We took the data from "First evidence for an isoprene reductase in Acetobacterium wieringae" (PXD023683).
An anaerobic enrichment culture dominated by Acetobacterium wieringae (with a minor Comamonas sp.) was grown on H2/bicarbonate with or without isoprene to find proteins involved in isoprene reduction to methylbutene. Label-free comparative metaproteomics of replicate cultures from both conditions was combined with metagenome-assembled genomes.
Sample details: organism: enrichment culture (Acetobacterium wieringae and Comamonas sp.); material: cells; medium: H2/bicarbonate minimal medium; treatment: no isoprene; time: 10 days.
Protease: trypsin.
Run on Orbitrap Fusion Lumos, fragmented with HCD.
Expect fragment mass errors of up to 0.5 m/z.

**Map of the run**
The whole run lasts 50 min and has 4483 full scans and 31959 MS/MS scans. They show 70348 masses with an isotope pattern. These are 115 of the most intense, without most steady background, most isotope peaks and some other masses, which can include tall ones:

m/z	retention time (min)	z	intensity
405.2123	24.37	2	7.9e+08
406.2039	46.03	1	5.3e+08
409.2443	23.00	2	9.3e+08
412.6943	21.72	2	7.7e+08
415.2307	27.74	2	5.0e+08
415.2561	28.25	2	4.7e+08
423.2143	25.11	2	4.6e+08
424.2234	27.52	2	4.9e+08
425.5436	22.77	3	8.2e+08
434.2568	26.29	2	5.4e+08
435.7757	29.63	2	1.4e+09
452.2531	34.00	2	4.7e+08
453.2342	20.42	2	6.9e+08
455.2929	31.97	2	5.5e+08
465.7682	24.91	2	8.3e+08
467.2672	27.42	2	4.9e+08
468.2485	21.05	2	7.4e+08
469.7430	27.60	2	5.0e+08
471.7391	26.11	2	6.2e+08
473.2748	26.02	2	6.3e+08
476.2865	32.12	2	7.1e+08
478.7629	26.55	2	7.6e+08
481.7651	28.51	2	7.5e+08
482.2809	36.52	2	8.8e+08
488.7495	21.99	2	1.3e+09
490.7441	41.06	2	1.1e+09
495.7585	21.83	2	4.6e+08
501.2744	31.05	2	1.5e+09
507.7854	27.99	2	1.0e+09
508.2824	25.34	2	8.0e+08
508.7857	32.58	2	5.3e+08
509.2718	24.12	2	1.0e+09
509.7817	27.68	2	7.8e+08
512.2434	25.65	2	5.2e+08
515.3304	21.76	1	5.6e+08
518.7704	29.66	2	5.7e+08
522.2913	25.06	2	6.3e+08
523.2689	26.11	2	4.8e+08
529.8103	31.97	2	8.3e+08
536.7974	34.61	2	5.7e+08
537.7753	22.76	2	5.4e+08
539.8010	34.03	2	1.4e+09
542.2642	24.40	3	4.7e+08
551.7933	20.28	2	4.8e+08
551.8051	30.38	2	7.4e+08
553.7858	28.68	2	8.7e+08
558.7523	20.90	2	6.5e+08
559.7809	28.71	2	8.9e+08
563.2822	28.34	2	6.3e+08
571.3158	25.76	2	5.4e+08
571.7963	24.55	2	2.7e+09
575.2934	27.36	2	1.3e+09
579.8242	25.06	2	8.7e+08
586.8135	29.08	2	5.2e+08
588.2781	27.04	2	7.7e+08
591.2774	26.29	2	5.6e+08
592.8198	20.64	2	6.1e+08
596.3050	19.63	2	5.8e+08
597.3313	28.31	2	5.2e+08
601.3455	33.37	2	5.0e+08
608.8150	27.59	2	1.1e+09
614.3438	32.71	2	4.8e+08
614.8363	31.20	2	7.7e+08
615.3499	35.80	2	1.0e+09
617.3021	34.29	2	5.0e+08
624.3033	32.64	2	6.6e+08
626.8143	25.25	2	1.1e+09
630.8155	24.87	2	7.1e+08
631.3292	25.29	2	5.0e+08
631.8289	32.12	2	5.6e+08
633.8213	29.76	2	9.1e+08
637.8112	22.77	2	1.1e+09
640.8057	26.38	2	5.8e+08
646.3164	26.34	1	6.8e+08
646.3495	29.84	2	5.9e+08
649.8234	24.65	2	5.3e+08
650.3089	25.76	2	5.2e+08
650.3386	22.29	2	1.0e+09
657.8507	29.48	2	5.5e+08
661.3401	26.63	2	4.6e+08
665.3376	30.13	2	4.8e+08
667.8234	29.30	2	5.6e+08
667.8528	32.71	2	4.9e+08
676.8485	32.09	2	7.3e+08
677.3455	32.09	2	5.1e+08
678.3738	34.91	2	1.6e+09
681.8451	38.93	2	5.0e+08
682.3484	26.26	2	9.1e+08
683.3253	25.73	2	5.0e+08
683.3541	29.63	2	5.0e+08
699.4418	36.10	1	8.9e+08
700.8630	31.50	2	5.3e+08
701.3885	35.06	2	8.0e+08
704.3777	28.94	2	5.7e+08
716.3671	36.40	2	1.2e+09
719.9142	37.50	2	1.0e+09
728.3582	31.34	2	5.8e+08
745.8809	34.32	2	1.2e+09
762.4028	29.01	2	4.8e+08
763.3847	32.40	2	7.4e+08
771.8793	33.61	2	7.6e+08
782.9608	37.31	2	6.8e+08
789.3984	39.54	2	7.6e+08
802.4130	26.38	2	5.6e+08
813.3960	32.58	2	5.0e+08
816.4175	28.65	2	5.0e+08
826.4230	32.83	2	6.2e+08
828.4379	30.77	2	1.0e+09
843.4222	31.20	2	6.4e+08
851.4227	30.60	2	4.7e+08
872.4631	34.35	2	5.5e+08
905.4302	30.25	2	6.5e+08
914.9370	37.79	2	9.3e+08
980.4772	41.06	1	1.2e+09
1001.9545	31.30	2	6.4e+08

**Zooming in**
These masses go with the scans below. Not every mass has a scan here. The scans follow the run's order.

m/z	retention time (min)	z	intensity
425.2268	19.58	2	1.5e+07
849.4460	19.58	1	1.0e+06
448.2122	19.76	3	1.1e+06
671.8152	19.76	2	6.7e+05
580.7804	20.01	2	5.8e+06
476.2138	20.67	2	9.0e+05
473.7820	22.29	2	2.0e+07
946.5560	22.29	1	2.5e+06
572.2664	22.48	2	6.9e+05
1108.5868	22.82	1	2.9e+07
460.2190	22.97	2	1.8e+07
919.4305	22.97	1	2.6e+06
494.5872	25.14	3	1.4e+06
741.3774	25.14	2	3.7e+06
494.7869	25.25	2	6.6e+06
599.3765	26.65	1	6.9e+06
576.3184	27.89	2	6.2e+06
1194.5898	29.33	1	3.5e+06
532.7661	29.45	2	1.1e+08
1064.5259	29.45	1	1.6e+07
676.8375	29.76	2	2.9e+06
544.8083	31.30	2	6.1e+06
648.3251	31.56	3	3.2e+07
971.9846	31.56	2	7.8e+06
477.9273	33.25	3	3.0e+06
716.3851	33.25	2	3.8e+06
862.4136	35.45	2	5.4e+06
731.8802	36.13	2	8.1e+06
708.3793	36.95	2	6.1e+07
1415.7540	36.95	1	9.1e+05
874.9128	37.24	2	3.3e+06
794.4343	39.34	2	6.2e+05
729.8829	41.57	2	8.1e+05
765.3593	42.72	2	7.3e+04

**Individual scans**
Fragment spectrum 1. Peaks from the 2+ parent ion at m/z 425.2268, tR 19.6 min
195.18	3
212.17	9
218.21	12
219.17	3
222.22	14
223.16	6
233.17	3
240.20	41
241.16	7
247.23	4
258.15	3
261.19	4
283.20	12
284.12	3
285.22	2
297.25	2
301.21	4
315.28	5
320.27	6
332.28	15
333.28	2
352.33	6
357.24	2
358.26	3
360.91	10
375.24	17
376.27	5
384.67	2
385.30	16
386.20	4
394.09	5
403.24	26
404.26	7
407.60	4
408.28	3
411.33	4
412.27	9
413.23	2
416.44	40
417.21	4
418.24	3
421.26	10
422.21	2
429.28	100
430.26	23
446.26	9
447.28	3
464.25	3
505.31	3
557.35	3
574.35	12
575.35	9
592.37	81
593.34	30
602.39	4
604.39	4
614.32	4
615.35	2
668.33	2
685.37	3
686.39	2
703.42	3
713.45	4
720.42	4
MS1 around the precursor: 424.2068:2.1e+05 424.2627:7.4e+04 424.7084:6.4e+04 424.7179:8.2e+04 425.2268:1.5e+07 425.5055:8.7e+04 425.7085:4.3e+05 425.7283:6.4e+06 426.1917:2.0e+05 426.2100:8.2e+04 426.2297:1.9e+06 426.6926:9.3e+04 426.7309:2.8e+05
Peak assignments:
* 218.21 = y2
* 240.20 = b2-H2O
* 258.15 = b2
* 332.28 = y3
* 360.91 = y6²⁺
* 403.24 = b3-H2O
* 412.27 = y4-NH3
* 413.23 = y4-NH3+i
* 416.44 = prec-H2O²⁺
* 421.26 = b3
* 422.21 = b3+i
* 429.28 = y4
* 430.26 = y4+i
* 574.35 = y5-H2O
* 592.37 = y5
* 593.34 = y5+i
* 614.32 = b5-H2O
* 685.37 = b6-H2O
* 720.42 = y6
Shortlist:
1. EKYPNAK (0.95)

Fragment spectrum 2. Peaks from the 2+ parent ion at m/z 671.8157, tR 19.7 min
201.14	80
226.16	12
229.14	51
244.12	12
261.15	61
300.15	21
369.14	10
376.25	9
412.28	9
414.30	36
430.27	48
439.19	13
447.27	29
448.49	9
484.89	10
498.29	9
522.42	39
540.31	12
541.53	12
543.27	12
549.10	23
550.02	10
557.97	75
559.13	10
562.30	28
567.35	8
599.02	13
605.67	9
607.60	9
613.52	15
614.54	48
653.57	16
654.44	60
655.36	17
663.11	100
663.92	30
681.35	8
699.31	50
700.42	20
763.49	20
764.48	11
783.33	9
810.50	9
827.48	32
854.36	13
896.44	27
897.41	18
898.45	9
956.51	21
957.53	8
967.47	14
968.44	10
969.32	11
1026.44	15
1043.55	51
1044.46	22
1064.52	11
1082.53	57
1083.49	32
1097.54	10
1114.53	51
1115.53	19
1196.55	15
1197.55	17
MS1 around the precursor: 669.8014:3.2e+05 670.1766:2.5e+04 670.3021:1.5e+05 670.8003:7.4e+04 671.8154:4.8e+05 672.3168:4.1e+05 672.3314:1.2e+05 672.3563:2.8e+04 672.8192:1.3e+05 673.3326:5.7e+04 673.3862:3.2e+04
Peak assignments:
* 201.14 = a2
* 229.14 = b2
* 244.12 = y2-NH3
* 261.15 = y2
* 300.15 = b3
* 369.14 = b4-H2O
* 376.25 = y3
* 414.30 = y7²⁺
* 430.27 = y4-NH3
* 447.27 = y4
* 498.29 = b5-H2O
* 522.42 = y9²⁺
* 557.97 = y10²⁺
* 562.30 = y5
* 614.54 = y11²⁺
* 663.11 = prec-H2O²⁺
* 681.35 = y6-H2O
* 699.31 = y6
* 700.42 = y6+i
* 763.49 = b7-H2O
* 764.48 = b7-H2O+i
* 827.48 = y7
* 896.44 = b8
* 897.41 = b8+i
* 956.51 = y8
* 957.53 = y8+i
* 967.47 = b9
* 968.44 = b9+i
* 1026.44 = y9-NH3
* 1043.55 = y9
* 1044.46 = y9+i
* 1064.52 = b10-H2O
* 1082.53 = b10
* 1083.49 = b10+i
* 1097.54 = y10-NH3
* 1114.53 = y10
* 1115.53 = y10+i
* 1196.55 = b11
Shortlist:
1. DLASEKHDADNK (0.99)

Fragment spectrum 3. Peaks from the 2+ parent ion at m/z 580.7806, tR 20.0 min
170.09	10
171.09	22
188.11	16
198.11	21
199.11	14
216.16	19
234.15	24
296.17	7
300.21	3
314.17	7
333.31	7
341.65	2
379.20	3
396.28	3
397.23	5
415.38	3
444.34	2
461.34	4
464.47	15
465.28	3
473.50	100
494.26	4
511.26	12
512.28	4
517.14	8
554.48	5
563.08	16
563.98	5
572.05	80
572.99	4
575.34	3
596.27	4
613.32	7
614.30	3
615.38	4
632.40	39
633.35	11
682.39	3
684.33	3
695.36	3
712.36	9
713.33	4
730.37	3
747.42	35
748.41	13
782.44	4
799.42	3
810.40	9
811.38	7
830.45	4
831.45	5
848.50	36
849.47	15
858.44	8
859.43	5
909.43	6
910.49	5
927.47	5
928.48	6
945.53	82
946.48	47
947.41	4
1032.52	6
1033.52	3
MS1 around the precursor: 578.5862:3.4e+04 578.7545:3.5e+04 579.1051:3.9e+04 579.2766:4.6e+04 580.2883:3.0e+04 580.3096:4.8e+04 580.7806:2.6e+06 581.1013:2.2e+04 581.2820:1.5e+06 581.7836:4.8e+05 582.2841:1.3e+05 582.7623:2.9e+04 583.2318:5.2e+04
Peak assignments:
* 188.11 = a2
* 198.11 = b2-H2O
* 216.16 = b2
* 234.15 = y2
* 296.17 = b3-NH3
* 333.31 = y3
* 396.28 = b4-H2O
* 397.23 = b4-NH3
* 444.34 = y4-NH3
* 461.34 = y4
* 464.47 = y9-H2O²⁺
* 473.50 = y9²⁺
* 511.26 = b5-H2O
* 572.05 = prec-H2O²⁺
* 575.34 = y5
* 615.38 = y6-NH3
* 632.40 = y6
* 633.35 = y6+i
* 682.39 = b7-H2O
* 730.37 = y7-NH3
* 747.42 = y7
* 748.41 = y7+i
* 810.40 = b8-H2O
* 830.45 = y8-H2O
* 831.45 = y8-NH3
* 848.50 = y8
* 849.47 = y8+i
* 909.43 = b9-H2O
* 928.48 = y9-NH3
* 945.53 = y9
* 946.48 = y9+i
* 1032.52 = y10
* 1033.52 = y10+i
Shortlist:
1. QSPTDGNQVSK (0.99)

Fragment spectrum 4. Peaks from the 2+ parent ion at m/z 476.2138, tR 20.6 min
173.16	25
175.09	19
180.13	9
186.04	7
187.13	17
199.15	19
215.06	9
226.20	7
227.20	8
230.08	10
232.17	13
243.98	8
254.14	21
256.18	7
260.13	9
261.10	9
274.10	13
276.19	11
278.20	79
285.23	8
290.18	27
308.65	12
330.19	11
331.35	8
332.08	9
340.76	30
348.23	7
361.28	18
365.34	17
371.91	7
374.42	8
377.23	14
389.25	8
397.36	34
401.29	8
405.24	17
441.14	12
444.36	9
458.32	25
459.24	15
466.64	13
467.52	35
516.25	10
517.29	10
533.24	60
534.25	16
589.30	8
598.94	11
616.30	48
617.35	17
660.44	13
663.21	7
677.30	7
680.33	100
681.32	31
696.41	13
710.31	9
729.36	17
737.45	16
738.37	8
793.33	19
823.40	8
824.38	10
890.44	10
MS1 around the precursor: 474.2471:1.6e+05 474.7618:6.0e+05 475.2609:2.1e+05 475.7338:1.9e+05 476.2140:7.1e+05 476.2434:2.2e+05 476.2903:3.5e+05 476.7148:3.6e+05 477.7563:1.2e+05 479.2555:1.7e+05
Peak assignments:
* 175.09 = y1
* 254.14 = b3-H2O
* 290.18 = y2
* 340.76 = y5²⁺
* 397.36 = y6²⁺
* 401.29 = b4-H2O
* 405.24 = y3
* 467.52 = prec-H2O²⁺
* 516.25 = y4-NH3
* 533.24 = y4
* 534.25 = y4+i
* 663.21 = y5-NH3
* 680.33 = y5
* 681.32 = y5+i
* 793.33 = y6
Shortlist:
1. ASIM[Oxidation]QDDR (0.99)

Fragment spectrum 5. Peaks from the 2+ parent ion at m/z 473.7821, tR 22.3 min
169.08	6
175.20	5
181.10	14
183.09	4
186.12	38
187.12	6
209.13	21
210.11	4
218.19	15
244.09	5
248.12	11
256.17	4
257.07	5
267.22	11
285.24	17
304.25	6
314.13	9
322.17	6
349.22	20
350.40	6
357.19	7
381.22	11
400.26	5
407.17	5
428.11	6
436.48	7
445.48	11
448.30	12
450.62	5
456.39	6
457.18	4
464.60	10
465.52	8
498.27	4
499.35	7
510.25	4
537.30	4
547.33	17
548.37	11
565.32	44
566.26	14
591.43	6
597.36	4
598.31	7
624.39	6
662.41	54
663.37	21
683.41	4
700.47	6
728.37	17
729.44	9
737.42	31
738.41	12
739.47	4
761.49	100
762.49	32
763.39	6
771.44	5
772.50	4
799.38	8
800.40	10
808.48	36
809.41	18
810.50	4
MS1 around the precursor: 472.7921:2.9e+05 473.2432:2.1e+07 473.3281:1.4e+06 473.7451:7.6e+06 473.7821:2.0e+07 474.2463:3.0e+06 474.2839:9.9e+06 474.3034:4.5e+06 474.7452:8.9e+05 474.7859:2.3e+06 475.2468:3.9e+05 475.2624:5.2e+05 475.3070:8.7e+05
Peak assignments:
* 169.08 = b2-NH3
* 186.12 = b2
* 248.12 = y2
* 267.22 = b3-H2O
* 285.24 = b3
* 349.22 = y3
* 350.40 = y3+i
* 381.22 = y7²⁺
* 400.26 = b4
* 445.48 = y8²⁺
* 448.30 = y4
* 464.60 = prec-H2O²⁺
* 499.35 = b5
* 547.33 = y5
* 598.31 = b6
* 662.41 = y6
* 663.37 = y6+i
* 761.49 = y7
* 762.49 = y7+i
* 800.40 = b8
Shortlist:
1. GKVDVVTTK (0.99)

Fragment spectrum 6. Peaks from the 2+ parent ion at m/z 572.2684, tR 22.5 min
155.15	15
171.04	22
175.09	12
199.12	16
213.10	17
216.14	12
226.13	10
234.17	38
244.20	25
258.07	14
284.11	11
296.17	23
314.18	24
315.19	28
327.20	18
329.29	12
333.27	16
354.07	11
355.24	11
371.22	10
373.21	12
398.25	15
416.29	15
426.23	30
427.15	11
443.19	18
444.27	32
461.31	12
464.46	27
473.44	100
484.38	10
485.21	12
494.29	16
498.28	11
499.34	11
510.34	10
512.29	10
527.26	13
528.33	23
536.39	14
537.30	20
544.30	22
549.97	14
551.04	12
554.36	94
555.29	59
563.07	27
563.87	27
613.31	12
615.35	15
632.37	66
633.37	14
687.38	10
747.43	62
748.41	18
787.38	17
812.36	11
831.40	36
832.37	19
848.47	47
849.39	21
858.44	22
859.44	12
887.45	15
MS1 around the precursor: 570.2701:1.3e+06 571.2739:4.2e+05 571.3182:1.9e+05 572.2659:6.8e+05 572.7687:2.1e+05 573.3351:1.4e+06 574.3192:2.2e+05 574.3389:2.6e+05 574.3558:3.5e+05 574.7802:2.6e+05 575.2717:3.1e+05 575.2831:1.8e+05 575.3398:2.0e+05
Against scan 3, this peptide measures about 17.02 Da lighter. The peaks in common include scan 3's y2, y3, y4, y6, y7, y8 and y9²⁺. Shifted by that mass: that scan's b2 to 199.12.
Peak assignments:
* 171.04 = a2
* 199.12 = b2
* 216.14 = y2-H2O
* 234.17 = y2
* 296.17 = b3
* 315.19 = y3-H2O
* 333.27 = y3
* 444.27 = y4-NH3
* 461.31 = y4
* 473.44 = y9²⁺
* 494.29 = b5-H2O
* 512.29 = b5
* 615.35 = y6-NH3
* 632.37 = y6
* 633.37 = y6+i
* 747.43 = y7
* 748.41 = y7+i
* 831.40 = y8-NH3
* 832.37 = y8-NH3+i
* 848.47 = y8
* 849.39 = y8+i
Shortlist:
1. [Gln->pyro-Glu]-QSPTDGNQVSK (0.99)

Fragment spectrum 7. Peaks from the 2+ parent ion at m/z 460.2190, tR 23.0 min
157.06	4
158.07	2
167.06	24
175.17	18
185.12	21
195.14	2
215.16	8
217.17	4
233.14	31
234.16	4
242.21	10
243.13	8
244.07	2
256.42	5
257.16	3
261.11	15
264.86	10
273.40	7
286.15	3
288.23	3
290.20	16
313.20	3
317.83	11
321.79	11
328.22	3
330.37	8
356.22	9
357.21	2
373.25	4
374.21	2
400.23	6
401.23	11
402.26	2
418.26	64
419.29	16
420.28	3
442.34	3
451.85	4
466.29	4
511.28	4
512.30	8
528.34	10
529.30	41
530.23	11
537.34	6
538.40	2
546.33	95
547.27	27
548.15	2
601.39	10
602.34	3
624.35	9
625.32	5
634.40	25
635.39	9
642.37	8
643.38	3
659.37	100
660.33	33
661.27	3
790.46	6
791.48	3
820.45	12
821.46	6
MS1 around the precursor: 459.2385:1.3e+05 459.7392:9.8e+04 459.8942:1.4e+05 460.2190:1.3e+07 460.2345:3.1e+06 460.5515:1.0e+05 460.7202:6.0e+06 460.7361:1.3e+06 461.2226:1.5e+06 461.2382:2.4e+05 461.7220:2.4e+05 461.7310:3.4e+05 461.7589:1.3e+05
Peak assignments:
* 175.17 = y1
* 233.14 = a2
* 261.11 = b2
* 264.86 = y4-H2O²⁺
* 290.20 = y2
* 356.22 = b3-H2O
* 400.23 = y3-H2O
* 401.23 = y3-NH3
* 402.26 = y3-NH3+i
* 418.26 = y3
* 419.29 = y3+i
* 528.34 = y4-H2O
* 529.30 = y4-NH3
* 530.23 = y4-NH3+i
* 546.33 = y4
* 547.27 = y4+i
* 642.37 = y5-NH3
* 643.38 = y5-NH3+i
* 659.37 = y5
* 660.33 = y5+i
* 790.46 = y6
* 791.48 = y6+i
Shortlist:
1. EMLQQDR (0.99)

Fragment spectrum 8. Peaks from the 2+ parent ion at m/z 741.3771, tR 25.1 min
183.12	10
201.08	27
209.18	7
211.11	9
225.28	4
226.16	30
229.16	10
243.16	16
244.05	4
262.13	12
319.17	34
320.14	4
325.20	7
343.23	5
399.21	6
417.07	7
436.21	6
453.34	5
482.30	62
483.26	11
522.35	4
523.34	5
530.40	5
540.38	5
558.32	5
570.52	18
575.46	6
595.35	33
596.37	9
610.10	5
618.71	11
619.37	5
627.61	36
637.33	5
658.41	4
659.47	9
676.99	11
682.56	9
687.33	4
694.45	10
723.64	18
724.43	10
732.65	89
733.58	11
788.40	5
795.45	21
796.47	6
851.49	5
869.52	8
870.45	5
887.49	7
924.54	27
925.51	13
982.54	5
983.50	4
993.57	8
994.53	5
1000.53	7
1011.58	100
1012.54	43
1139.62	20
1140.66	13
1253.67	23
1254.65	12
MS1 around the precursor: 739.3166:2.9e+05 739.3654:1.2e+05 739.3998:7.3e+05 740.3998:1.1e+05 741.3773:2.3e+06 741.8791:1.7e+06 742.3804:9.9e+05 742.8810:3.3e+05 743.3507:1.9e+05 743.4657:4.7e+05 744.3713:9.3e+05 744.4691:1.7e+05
Peak assignments:
* 201.08 = a2
* 211.11 = b2-H2O
* 229.16 = b2
* 262.13 = y2
* 319.17 = y3
* 325.20 = b3-H2O
* 343.23 = b3
* 453.34 = b4-H2O
* 482.30 = y4
* 483.26 = y4+i
* 530.40 = a5
* 540.38 = b5-H2O
* 558.32 = b5
* 570.52 = y10²⁺
* 595.35 = y5
* 596.37 = y5+i
* 627.61 = y11²⁺
* 659.47 = b12-H2O²⁺ or a6
* 676.99 = y12²⁺
* 687.33 = b6
* 694.45 = y6
* 732.65 = prec-H2O²⁺
* 788.40 = b7
* 795.45 = y7
* 796.47 = y7+i
* 869.52 = b8-H2O
* 887.49 = b8
* 924.54 = y8
* 925.51 = y8+i
* 982.54 = b9-H2O
* 993.57 = y9-H2O
* 1000.53 = b9
* 1011.58 = y9
* 1012.54 = y9+i
* 1139.62 = y10
* 1140.66 = y10+i
* 1253.67 = y11
* 1254.65 = y11+i
Shortlist:
1. EVNKSETVIYGDK (0.99)

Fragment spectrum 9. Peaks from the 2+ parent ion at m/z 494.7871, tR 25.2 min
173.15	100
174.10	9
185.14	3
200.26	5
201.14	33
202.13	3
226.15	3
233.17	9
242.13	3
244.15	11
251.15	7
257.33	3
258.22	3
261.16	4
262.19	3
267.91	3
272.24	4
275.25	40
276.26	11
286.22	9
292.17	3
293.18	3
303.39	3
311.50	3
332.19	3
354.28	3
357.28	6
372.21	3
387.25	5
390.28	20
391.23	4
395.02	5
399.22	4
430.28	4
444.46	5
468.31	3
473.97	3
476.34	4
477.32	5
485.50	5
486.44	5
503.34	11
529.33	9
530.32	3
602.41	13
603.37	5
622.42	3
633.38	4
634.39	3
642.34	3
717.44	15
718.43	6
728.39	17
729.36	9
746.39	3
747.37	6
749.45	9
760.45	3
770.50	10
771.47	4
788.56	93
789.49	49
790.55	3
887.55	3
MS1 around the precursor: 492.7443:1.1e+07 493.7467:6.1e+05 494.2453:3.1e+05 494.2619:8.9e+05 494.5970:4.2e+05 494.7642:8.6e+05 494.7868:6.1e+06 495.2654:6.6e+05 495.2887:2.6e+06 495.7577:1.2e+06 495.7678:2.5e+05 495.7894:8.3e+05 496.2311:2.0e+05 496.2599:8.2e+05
Peak assignments:
* 173.15 = a2
* 201.14 = b2
* 244.15 = a3
* 272.24 = b3
* 275.25 = y2
* 372.21 = y3-H2O
* 387.25 = b4
* 390.28 = y3
* 391.23 = y3+i
* 468.31 = b5-H2O
* 503.34 = y4
* 602.41 = y5
* 603.37 = y5+i
* 717.44 = y6
* 718.43 = y6+i
* 770.50 = y7-H2O
* 788.56 = y7
* 789.49 = y7+i
* 887.55 = y8
Shortlist:
1. TVADVLN[Deamidated]KK (0.98)

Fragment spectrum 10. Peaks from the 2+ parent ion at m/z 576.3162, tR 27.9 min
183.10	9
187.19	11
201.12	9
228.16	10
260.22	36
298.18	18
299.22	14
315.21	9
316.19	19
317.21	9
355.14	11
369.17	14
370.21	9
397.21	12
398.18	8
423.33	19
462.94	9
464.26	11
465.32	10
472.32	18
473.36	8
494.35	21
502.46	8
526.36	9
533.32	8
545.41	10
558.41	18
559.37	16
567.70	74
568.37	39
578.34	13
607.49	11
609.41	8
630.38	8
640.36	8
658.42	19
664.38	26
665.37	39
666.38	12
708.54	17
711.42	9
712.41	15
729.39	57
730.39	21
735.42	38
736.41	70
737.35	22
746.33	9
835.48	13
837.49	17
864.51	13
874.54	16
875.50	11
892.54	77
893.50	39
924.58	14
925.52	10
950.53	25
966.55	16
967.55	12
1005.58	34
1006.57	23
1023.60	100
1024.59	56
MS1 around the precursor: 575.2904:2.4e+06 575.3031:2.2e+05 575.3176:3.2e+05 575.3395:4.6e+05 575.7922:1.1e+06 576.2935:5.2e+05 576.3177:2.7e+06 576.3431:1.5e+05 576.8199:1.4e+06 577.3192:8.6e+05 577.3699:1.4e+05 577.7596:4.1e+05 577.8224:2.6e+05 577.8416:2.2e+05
Peak assignments:
* 260.22 = y2
* 298.18 = b3-NH3
* 315.21 = b3
* 423.33 = y3
* 494.35 = y4
* 545.41 = b5
* 567.70 = prec-H2O²⁺
* 607.49 = y5
* 630.38 = a6
* 640.36 = b6-H2O
* 658.42 = b6
* 708.54 = y6
* 711.42 = b7-H2O
* 712.41 = b7-NH3
* 729.39 = b7
* 730.39 = b7+i
* 837.49 = y7
* 864.51 = a8
* 874.54 = b8-H2O
* 892.54 = b8
* 893.50 = b8+i
* 966.55 = y8
* 967.55 = y8+i
* 1005.58 = b9
* 1023.60 = y9
* 1024.59 = y9+i
Shortlist:
1. KGEETIAYLK (0.99)

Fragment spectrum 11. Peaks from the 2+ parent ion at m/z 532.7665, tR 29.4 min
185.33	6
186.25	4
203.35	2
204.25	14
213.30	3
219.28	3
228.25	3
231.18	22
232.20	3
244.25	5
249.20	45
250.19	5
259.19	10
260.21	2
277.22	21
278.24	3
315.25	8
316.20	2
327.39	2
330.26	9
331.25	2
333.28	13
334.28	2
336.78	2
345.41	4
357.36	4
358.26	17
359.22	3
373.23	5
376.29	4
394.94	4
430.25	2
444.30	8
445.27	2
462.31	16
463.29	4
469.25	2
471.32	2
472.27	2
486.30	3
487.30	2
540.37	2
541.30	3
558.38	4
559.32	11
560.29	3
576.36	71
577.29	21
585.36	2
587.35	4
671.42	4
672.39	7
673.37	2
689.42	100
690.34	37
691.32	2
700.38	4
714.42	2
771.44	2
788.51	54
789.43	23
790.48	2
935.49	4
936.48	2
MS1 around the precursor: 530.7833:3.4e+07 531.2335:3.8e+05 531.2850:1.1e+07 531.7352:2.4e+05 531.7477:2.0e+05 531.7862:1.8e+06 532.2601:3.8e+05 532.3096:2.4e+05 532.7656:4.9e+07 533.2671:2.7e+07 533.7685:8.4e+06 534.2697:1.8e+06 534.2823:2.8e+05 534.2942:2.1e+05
Peak assignments:
* 204.25 = y2
* 249.20 = a2
* 259.19 = b2-H2O
* 277.22 = b2
* 315.25 = y3-H2O
* 333.28 = y3
* 345.41 = y6²⁺
* 358.26 = b3-H2O
* 376.29 = b3
* 394.94 = y7²⁺
* 444.30 = y4-H2O
* 462.31 = y4
* 463.29 = y4+i
* 471.32 = b4-H2O
* 558.38 = y5-H2O
* 559.32 = y5-NH3
* 560.29 = y5-NH3+i
* 576.36 = y5
* 577.29 = y5+i
* 585.36 = b5-H2O
* 671.42 = y6-H2O
* 672.39 = y6-NH3
* 673.37 = y6-NH3+i
* 689.42 = y6
* 690.34 = y6+i
* 714.42 = b6-H2O
* 788.51 = y7
* 789.43 = y7+i
* 935.49 = y8
* 936.48 = y8+i
Shortlist:
1. EFVLNEEGK (0.99)

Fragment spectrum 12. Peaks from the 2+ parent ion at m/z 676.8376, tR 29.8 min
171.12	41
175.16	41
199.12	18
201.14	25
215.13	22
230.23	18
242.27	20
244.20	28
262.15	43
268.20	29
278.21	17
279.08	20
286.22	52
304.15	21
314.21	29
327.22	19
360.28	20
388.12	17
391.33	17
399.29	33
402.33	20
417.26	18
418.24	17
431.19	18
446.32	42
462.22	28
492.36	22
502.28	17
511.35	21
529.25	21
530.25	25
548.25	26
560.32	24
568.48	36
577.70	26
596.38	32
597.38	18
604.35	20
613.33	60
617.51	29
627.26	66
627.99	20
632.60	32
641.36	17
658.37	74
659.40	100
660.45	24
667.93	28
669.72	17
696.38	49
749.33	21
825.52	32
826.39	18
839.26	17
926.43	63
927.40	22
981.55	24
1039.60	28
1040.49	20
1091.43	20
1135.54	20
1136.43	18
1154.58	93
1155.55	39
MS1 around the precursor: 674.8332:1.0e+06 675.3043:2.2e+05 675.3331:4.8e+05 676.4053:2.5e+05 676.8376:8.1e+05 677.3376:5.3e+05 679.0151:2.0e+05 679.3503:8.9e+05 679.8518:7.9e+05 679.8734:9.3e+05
Peak assignments:
* 171.12 = a2
* 175.16 = y1
* 199.12 = b2
* 286.22 = a3
* 304.15 = y2
* 314.21 = b3
* 399.29 = a4
* 511.35 = b5-NH3 or y9-H2O²⁺
* 568.48 = y4
* 627.26 = y11²⁺
* 667.93 = prec-H2O²⁺
* 696.38 = y6
* 825.52 = y7
* 826.39 = y7+i
* 926.43 = y8
* 927.40 = y8+i
* 1039.60 = y9
* 1040.49 = y9+i
* 1154.58 = y10
* 1155.55 = y10+i
Shortlist:
1. VVDLTEGAYTER (0.99)

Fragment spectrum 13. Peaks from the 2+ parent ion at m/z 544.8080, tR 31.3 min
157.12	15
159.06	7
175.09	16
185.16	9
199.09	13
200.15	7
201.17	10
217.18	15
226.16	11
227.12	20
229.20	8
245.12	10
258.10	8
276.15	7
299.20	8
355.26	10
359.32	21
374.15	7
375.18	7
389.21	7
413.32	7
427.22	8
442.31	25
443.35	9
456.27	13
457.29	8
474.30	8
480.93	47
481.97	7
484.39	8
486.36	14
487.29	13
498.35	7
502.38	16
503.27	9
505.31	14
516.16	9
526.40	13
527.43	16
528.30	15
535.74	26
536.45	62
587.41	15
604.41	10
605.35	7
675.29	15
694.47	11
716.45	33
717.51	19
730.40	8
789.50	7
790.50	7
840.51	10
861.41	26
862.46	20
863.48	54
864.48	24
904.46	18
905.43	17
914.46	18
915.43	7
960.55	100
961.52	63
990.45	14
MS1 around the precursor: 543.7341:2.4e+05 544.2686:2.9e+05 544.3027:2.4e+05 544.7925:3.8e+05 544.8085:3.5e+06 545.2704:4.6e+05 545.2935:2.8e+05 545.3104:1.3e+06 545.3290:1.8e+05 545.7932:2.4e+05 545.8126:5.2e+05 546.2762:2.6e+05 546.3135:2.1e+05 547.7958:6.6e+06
Peak assignments:
* 157.12 = y1-H2O
* 175.09 = y1
* 226.16 = b2
* 355.26 = b3-H2O
* 359.32 = y3
* 456.27 = y4-H2O
* 480.93 = y8²⁺
* 484.39 = b4-H2O
* 502.38 = b4
* 535.74 = prec-H2O²⁺
* 587.41 = y5
* 716.45 = y6
* 717.51 = y6+i
* 730.40 = b6
* 863.48 = y7
* 864.48 = y7+i
* 914.46 = b8
* 915.43 = b8+i
* 960.55 = y8
* 961.52 = y8+i
Shortlist:
1. KPFELDAIR (0.99)

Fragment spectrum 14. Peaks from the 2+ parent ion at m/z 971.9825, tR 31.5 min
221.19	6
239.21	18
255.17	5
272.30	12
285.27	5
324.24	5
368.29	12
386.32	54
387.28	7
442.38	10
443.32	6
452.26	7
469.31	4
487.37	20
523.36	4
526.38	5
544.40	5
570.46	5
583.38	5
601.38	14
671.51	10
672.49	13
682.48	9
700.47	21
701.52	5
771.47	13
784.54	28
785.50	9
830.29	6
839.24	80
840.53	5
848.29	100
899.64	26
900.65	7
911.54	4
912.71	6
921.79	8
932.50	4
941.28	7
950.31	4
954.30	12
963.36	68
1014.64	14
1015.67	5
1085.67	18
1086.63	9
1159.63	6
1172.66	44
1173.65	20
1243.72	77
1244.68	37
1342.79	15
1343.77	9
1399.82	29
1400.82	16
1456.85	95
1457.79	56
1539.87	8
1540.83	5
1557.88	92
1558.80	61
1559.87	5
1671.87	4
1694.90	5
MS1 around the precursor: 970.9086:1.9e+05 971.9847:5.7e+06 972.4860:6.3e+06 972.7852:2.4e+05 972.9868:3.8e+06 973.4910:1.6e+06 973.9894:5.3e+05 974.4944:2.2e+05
Peak assignments:
* 221.19 = a2
* 255.17 = y2-NH3
* 272.30 = y2
* 368.29 = b3-H2O or y3-NH3
* 386.32 = b3
* 387.28 = b3+i
* 442.38 = y4
* 469.31 = b4-H2O
* 487.37 = b4
* 526.38 = b5-H2O
* 544.40 = b5
* 570.46 = y5
* 583.38 = b6-H2O
* 601.38 = b6
* 671.51 = y6
* 672.49 = a7
* 682.48 = b7-H2O
* 700.47 = b7
* 701.52 = b7+i
* 771.47 = b8
* 784.54 = y7
* 785.50 = y7+i
* 839.24 = y17-H2O²⁺
* 840.53 = b9-H2O
* 848.29 = y17²⁺
* 899.64 = y8
* 900.65 = y8+i
* 911.54 = b10-H2O
* 921.79 = y18²⁺
* 963.36 = prec-H2O²⁺
* 1014.64 = y9
* 1015.67 = y9+i
* 1085.67 = y10
* 1086.63 = y10+i
* 1159.63 = b12
* 1172.66 = y11
* 1173.65 = y11+i
* 1243.72 = y12
* 1244.68 = y12+i
* 1342.79 = y13
* 1343.77 = y13+i
* 1399.82 = y14
* 1400.82 = y14+i
* 1456.85 = y15
* 1457.79 = y15+i
* 1539.87 = y16-H2O
* 1557.88 = y16
* 1671.87 = b17
* 1694.90 = y17
Shortlist:
1. TFHTGGVASADDITQGLPR (0.99)

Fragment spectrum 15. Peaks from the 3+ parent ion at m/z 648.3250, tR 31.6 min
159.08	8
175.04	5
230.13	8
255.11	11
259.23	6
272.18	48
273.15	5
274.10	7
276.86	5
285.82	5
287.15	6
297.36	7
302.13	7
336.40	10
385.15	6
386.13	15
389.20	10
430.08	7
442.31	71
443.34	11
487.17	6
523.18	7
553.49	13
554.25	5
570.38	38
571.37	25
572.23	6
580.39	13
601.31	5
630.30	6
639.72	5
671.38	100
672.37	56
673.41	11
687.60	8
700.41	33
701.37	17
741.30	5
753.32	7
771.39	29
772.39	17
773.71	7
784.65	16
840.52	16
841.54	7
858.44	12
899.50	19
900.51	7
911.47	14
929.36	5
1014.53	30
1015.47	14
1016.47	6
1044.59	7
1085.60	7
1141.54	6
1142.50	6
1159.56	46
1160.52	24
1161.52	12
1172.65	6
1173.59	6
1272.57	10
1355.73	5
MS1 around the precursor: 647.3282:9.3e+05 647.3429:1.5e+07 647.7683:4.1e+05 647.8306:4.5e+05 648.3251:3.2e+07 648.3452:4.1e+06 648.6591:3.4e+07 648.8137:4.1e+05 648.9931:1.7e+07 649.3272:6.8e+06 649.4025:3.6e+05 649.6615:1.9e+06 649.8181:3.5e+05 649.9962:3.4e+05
The same neutral mass as scan 14, at another charge and at about the same time. Recurring here: scan 14's y4, y5, y6, y7, y8, y9, y10 and y11.
Peak assignments:
* 175.04 = y1
* 255.11 = y2-NH3
* 272.18 = y2
* 285.82 = y5²⁺
* 336.40 = y6²⁺
* 385.15 = y3
* 386.13 = b3 or b8²⁺
* 442.31 = y4
* 443.34 = y4+i
* 487.17 = b4
* 570.38 = y5
* 580.39 = b12²⁺
* 601.31 = b6
* 671.38 = y6
* 672.37 = y6+i
* 687.60 = b14²⁺
* 700.41 = y14²⁺ or b7
* 753.32 = b8-H2O
* 771.39 = b8
* 772.39 = b8+i
* 784.65 = y7
* 858.44 = b9
* 899.50 = y8
* 900.51 = y8+i
* 911.47 = b10-H2O
* 929.36 = b10
* 1014.53 = y9
* 1015.47 = y9+i
* 1044.59 = b11
* 1085.60 = y10
* 1141.54 = b12-H2O
* 1159.56 = b12
* 1160.52 = b12+i
* 1172.65 = y11
* 1272.57 = b13
* 1355.73 = b14-H2O
Shortlist:
1. TFHTGGVASADDITQGLPR (0.99)

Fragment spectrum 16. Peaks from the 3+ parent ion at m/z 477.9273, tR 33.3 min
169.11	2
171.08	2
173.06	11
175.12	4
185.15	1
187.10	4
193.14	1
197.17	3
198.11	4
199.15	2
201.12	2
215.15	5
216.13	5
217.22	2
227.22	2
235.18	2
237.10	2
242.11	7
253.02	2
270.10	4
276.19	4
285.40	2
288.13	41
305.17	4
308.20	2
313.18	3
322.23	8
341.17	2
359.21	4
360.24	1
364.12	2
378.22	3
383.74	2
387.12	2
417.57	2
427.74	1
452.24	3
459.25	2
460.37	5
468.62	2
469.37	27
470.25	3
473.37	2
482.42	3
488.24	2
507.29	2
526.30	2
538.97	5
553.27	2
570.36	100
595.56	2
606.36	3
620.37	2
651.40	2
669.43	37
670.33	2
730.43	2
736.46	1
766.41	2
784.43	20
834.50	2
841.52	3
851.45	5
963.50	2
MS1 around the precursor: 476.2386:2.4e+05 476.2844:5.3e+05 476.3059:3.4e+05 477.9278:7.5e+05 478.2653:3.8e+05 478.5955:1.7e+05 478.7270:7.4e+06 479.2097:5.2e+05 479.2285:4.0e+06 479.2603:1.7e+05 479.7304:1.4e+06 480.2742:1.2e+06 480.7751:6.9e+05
Peak assignments:
* 175.12 = y1
* 215.15 = a2
* 276.19 = y2
* 469.37 = b4
* 470.25 = b4+i
* 482.42 = y8²⁺
* 538.97 = y9²⁺
* 595.56 = y10²⁺
* 606.36 = y5
Shortlist:
1. EILLEDISKDTR (0.95)

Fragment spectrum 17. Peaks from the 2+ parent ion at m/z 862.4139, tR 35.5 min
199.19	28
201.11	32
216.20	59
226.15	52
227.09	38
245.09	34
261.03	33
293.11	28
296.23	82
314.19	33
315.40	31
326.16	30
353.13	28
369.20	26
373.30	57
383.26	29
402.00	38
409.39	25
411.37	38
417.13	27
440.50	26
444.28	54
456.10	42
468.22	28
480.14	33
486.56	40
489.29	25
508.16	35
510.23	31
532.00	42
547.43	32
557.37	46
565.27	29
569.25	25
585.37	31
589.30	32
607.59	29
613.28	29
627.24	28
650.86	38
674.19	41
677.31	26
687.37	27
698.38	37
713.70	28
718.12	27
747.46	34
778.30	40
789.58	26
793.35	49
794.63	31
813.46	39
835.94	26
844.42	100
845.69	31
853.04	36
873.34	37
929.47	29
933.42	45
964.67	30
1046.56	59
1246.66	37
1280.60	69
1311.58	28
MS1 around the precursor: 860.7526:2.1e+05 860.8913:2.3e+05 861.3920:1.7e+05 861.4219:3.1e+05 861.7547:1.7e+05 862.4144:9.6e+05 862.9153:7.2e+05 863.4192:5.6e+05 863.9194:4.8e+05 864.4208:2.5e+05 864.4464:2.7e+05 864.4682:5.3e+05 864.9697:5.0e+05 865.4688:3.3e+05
Peak assignments:
* 226.15 = y2-H2O
* 245.09 = b2
* 373.30 = b3
* 444.28 = y4
* 589.30 = b5-H2O
* 793.35 = b7
* 933.42 = b9-H2O
* 1046.56 = y10
* 1280.60 = b12
Shortlist:
1. LMQYAADGTITDISQP (0.90)

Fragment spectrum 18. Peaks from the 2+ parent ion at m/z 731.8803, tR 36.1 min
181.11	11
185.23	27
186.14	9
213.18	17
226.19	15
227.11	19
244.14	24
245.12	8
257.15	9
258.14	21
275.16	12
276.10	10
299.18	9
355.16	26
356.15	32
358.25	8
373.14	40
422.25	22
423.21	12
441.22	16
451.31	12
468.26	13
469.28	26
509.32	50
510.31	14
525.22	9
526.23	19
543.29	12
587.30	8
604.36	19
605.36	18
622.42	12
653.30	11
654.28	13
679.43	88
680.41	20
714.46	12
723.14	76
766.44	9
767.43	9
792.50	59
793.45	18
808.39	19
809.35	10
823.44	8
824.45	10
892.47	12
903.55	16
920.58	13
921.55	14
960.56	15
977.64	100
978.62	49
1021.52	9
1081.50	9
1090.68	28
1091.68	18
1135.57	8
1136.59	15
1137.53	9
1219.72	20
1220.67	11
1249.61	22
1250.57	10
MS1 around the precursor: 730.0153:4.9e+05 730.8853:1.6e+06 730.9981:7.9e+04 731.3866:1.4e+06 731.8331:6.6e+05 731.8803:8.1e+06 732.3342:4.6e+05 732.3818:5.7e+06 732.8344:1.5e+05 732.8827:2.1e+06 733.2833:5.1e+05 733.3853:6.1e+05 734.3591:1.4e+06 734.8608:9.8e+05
Peak assignments:
* 226.19 = b2-H2O
* 227.11 = b2-NH3
* 244.14 = b2
* 257.15 = y2-H2O
* 258.14 = y2-NH3
* 275.16 = y2
* 355.16 = b3-H2O
* 356.15 = b3-NH3
* 373.14 = b3
* 422.25 = y3
* 468.26 = b4-H2O
* 469.28 = b4-NH3
* 509.32 = y4
* 510.31 = y4+i
* 525.22 = b5-H2O
* 526.23 = b5-NH3
* 543.29 = b5
* 604.36 = y5-H2O
* 622.42 = y5
* 653.30 = b6-H2O
* 654.28 = b6-NH3
* 679.43 = y6
* 680.41 = y6+i
* 723.14 = prec-H2O²⁺
* 766.44 = b7-H2O
* 767.43 = b7-NH3
* 792.50 = y7
* 793.45 = y7+i
* 823.44 = b8-H2O
* 824.45 = b8-NH3
* 903.55 = y8-NH3
* 920.58 = y8
* 960.56 = y9-NH3
* 977.64 = y9
* 978.62 = y9+i
* 1090.68 = y10
* 1091.68 = y10+i
* 1219.72 = y11
* 1220.67 = y11+i
Shortlist:
1. QDELGQLGLSFQK (0.99)

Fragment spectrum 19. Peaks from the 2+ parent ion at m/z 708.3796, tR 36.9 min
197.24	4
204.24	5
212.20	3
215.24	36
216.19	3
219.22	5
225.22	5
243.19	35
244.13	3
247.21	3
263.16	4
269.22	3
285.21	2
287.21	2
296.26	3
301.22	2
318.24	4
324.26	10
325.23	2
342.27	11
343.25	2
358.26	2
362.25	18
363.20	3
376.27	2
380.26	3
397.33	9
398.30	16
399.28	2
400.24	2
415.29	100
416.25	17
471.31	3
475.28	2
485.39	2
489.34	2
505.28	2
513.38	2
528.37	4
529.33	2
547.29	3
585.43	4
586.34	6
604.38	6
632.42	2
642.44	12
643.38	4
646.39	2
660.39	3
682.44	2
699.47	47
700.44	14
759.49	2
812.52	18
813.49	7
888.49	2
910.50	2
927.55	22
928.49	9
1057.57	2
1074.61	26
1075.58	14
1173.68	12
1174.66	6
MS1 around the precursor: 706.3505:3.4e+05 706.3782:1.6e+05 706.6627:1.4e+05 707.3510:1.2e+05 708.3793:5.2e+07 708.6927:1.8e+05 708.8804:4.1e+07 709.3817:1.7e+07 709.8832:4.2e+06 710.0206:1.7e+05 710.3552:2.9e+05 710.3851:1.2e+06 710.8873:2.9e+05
Peak assignments:
* 204.24 = y2
* 215.24 = a2
* 225.22 = b2-H2O
* 243.19 = b2
* 301.22 = y3-NH3
* 318.24 = y3
* 324.26 = b3-H2O
* 342.27 = b3
* 397.33 = y4-H2O
* 398.30 = y4-NH3
* 399.28 = y4-NH3+i
* 415.29 = y4
* 416.25 = y4+i
* 471.31 = b4-H2O
* 489.34 = b4
* 528.37 = y5
* 585.43 = y6
* 586.34 = b5-H2O
* 604.38 = b5
* 642.44 = y7
* 643.38 = y7+i
* 682.44 = y8-NH3
* 812.52 = y9
* 888.49 = b9
* 927.55 = y10
* 928.49 = y10+i
* 1074.61 = y11
* 1075.58 = y11+i
* 1173.68 = y12
* 1174.66 = y12+i
Shortlist:
1. EIVFDIGGGIPNGK (0.99)

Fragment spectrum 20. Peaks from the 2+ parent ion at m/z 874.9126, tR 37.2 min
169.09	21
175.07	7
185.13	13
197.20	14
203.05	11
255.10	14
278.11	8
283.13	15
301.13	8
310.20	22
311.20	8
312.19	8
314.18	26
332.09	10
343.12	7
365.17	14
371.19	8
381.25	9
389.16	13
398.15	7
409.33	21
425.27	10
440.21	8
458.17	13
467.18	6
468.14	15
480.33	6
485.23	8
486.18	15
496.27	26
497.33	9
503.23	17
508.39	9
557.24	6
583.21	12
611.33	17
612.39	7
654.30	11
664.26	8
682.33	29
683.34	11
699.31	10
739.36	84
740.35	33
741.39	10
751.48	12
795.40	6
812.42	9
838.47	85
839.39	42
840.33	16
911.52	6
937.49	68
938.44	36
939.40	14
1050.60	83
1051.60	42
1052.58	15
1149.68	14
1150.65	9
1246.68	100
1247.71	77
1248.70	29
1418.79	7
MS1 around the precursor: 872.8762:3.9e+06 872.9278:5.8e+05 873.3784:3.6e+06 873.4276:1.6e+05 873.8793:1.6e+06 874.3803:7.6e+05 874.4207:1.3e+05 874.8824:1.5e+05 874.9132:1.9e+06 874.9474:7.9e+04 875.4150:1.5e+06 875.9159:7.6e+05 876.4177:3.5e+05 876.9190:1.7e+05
Peak assignments:
* 175.07 = a2
* 185.13 = b2-H2O
* 203.05 = b2
* 278.11 = y2
* 314.18 = b3-H2O
* 332.09 = b3
* 365.17 = y3
* 371.19 = b4-H2O
* 389.16 = b4
* 485.23 = b5-H2O
* 486.18 = b5-NH3
* 496.27 = y4
* 497.33 = y4+i
* 503.23 = b5
* 583.21 = b6-NH3
* 611.33 = y5
* 612.39 = y5+i
* 664.26 = y6-H2O
* 682.33 = y6 or b7-NH3
* 699.31 = b7
* 739.36 = y7
* 740.35 = y7+i
* 795.40 = b8-NH3
* 812.42 = b8
* 838.47 = y8
* 839.39 = y8+i
* 911.52 = b9
* 937.49 = y9
* 938.44 = y9+i
* 1050.60 = y10
* 1051.60 = y10+i
* 1149.68 = y11
* 1150.65 = y11+i
* 1246.68 = y12
* 1247.71 = y12+i
Shortlist:
1. DSEGNPVLVVGADMSMK (0.99)

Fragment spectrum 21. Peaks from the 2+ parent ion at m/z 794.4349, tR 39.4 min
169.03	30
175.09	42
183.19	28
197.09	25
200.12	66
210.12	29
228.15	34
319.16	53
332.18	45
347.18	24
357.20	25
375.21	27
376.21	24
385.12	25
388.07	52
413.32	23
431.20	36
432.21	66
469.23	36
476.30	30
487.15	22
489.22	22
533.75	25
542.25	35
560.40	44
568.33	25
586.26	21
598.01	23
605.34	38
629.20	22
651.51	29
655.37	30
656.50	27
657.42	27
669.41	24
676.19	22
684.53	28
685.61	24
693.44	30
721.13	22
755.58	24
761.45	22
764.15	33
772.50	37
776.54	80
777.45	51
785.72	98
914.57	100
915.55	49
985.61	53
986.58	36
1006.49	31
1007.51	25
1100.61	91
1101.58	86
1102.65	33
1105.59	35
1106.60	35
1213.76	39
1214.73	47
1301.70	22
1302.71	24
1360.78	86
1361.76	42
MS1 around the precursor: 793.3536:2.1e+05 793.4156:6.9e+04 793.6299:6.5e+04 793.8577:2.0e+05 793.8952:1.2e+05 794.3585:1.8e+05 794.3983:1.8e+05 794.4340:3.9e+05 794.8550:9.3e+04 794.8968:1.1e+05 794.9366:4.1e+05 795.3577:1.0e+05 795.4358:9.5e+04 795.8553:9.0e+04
Peak assignments:
* 200.12 = a2
* 210.12 = b2-H2O
* 228.15 = b2
* 347.18 = y3 or a3
* 357.20 = b3-H2O
* 375.21 = b3
* 476.30 = y4
* 586.26 = b5-NH3
* 605.34 = y5
* 785.72 = prec-H2O²⁺
* 914.57 = y8
* 915.55 = y8+i
* 985.61 = y9
* 986.58 = y9+i
* 1100.61 = y10
* 1213.76 = y11
* 1360.78 = y12
* 1361.76 = y12+i
Shortlist:
1. QVFLDAPLVEESLK (0.99)

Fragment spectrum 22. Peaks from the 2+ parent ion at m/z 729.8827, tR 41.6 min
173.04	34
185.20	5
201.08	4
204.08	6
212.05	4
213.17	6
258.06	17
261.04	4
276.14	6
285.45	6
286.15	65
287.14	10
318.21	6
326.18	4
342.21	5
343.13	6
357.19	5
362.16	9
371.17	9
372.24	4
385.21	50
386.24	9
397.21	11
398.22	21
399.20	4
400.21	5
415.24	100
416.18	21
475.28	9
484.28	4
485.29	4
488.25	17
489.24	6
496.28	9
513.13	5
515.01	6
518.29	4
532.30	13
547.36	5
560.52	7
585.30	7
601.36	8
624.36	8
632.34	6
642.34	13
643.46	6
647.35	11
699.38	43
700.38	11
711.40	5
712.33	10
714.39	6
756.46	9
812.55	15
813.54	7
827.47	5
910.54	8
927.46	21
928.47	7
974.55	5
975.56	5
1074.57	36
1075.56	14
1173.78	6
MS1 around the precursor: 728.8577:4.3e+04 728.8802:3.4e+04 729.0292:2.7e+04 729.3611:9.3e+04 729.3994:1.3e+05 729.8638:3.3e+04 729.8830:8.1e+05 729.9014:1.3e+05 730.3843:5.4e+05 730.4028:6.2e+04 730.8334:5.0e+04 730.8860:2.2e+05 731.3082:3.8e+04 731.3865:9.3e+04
Relative to scan 19, this peptide measures about 43.01 Da heavier. Shared peaks include scan 19's y3, y4, y6, y7, y9, y10, y11 and y12. Moved by the same mass: that scan's b2 to 286.15, b3 to 385.21, b4 to 532.30, b5 to 647.35.
Peak assignments:
* 173.04 = b1
* 204.08 = y2
* 258.06 = a2
* 286.15 = b2
* 318.21 = y3
* 357.19 = a3
* 385.21 = b3
* 386.24 = b3+i
* 397.21 = y4-H2O
* 398.22 = y4-NH3
* 399.20 = y4-NH3+i
* 415.24 = y4
* 416.18 = y4+i
* 532.30 = b4
* 585.30 = y6
* 624.36 = y7-H2O
* 642.34 = y7
* 643.46 = y7+i
* 647.35 = b5
* 699.38 = y8
* 700.38 = y8+i
* 812.55 = y9
* 813.54 = y9+i
* 910.54 = y10-NH3
* 927.46 = y10
* 928.47 = y10+i
* 1074.57 = y11
* 1075.56 = y11+i
* 1173.78 = y12
Shortlist:
1. [Carbamyl]-EIVFDIGGGIPNGK (0.90)

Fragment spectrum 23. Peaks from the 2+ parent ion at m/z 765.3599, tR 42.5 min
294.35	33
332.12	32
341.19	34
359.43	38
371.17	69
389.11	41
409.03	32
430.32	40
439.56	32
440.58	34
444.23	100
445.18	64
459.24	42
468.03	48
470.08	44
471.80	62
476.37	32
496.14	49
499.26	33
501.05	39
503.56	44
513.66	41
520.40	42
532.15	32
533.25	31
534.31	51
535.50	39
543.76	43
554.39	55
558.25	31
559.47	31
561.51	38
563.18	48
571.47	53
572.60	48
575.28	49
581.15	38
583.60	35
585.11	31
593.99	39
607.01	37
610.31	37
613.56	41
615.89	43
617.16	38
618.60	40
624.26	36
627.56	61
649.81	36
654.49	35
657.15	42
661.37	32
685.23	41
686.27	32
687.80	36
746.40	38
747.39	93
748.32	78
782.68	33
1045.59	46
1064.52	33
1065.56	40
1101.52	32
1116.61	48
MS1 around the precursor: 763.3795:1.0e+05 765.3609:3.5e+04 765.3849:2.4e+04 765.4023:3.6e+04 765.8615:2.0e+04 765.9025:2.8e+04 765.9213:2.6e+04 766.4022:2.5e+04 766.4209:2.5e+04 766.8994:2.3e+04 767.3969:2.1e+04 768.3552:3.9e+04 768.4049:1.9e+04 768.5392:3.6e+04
Peak assignments: none made
Shortlist: no confident match

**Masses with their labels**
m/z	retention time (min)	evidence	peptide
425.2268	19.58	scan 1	EKYPNAK
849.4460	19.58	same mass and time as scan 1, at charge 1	EKYPNAK
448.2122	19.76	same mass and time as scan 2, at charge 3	DLASEKHDADNK
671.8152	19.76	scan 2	DLASEKHDADNK
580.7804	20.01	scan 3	QSPTDGNQVSK
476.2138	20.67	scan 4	ASIM[Oxidation]QDDR
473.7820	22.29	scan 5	GKVDVVTTK
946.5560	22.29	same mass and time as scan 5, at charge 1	GKVDVVTTK
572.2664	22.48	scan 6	[Gln->pyro-Glu]-QSPTDGNQVSK
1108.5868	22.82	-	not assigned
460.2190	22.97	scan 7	EMLQQDR
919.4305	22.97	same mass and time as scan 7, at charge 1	EMLQQDR
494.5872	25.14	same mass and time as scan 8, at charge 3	EVNKSETVIYGDK
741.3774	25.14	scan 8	EVNKSETVIYGDK
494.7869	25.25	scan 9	TVADVLN[Deamidated]KK
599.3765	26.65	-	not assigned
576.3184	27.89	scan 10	KGEETIAYLK
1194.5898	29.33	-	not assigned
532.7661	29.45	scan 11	EFVLNEEGK
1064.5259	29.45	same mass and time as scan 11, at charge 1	EFVLNEEGK
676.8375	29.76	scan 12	VVDLTEGAYTER
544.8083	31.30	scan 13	KPFELDAIR
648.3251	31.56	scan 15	TFHTGGVASADDITQGLPR
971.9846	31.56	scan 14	TFHTGGVASADDITQGLPR
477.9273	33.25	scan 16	EILLEDISKDTR
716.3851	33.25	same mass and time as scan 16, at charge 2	EILLEDISKDTR
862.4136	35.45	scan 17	LMQYAADGTITDISQP
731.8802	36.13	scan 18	QDELGQLGLSFQK
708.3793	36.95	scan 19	EIVFDIGGGIPNGK
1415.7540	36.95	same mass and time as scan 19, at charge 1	EIVFDIGGGIPNGK
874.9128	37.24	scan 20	DSEGNPVLVVGADMSMK
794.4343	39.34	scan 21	QVFLDAPLVEESLK
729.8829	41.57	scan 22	[Carbamyl]-EIVFDIGGGIPNGK
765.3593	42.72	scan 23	not assigned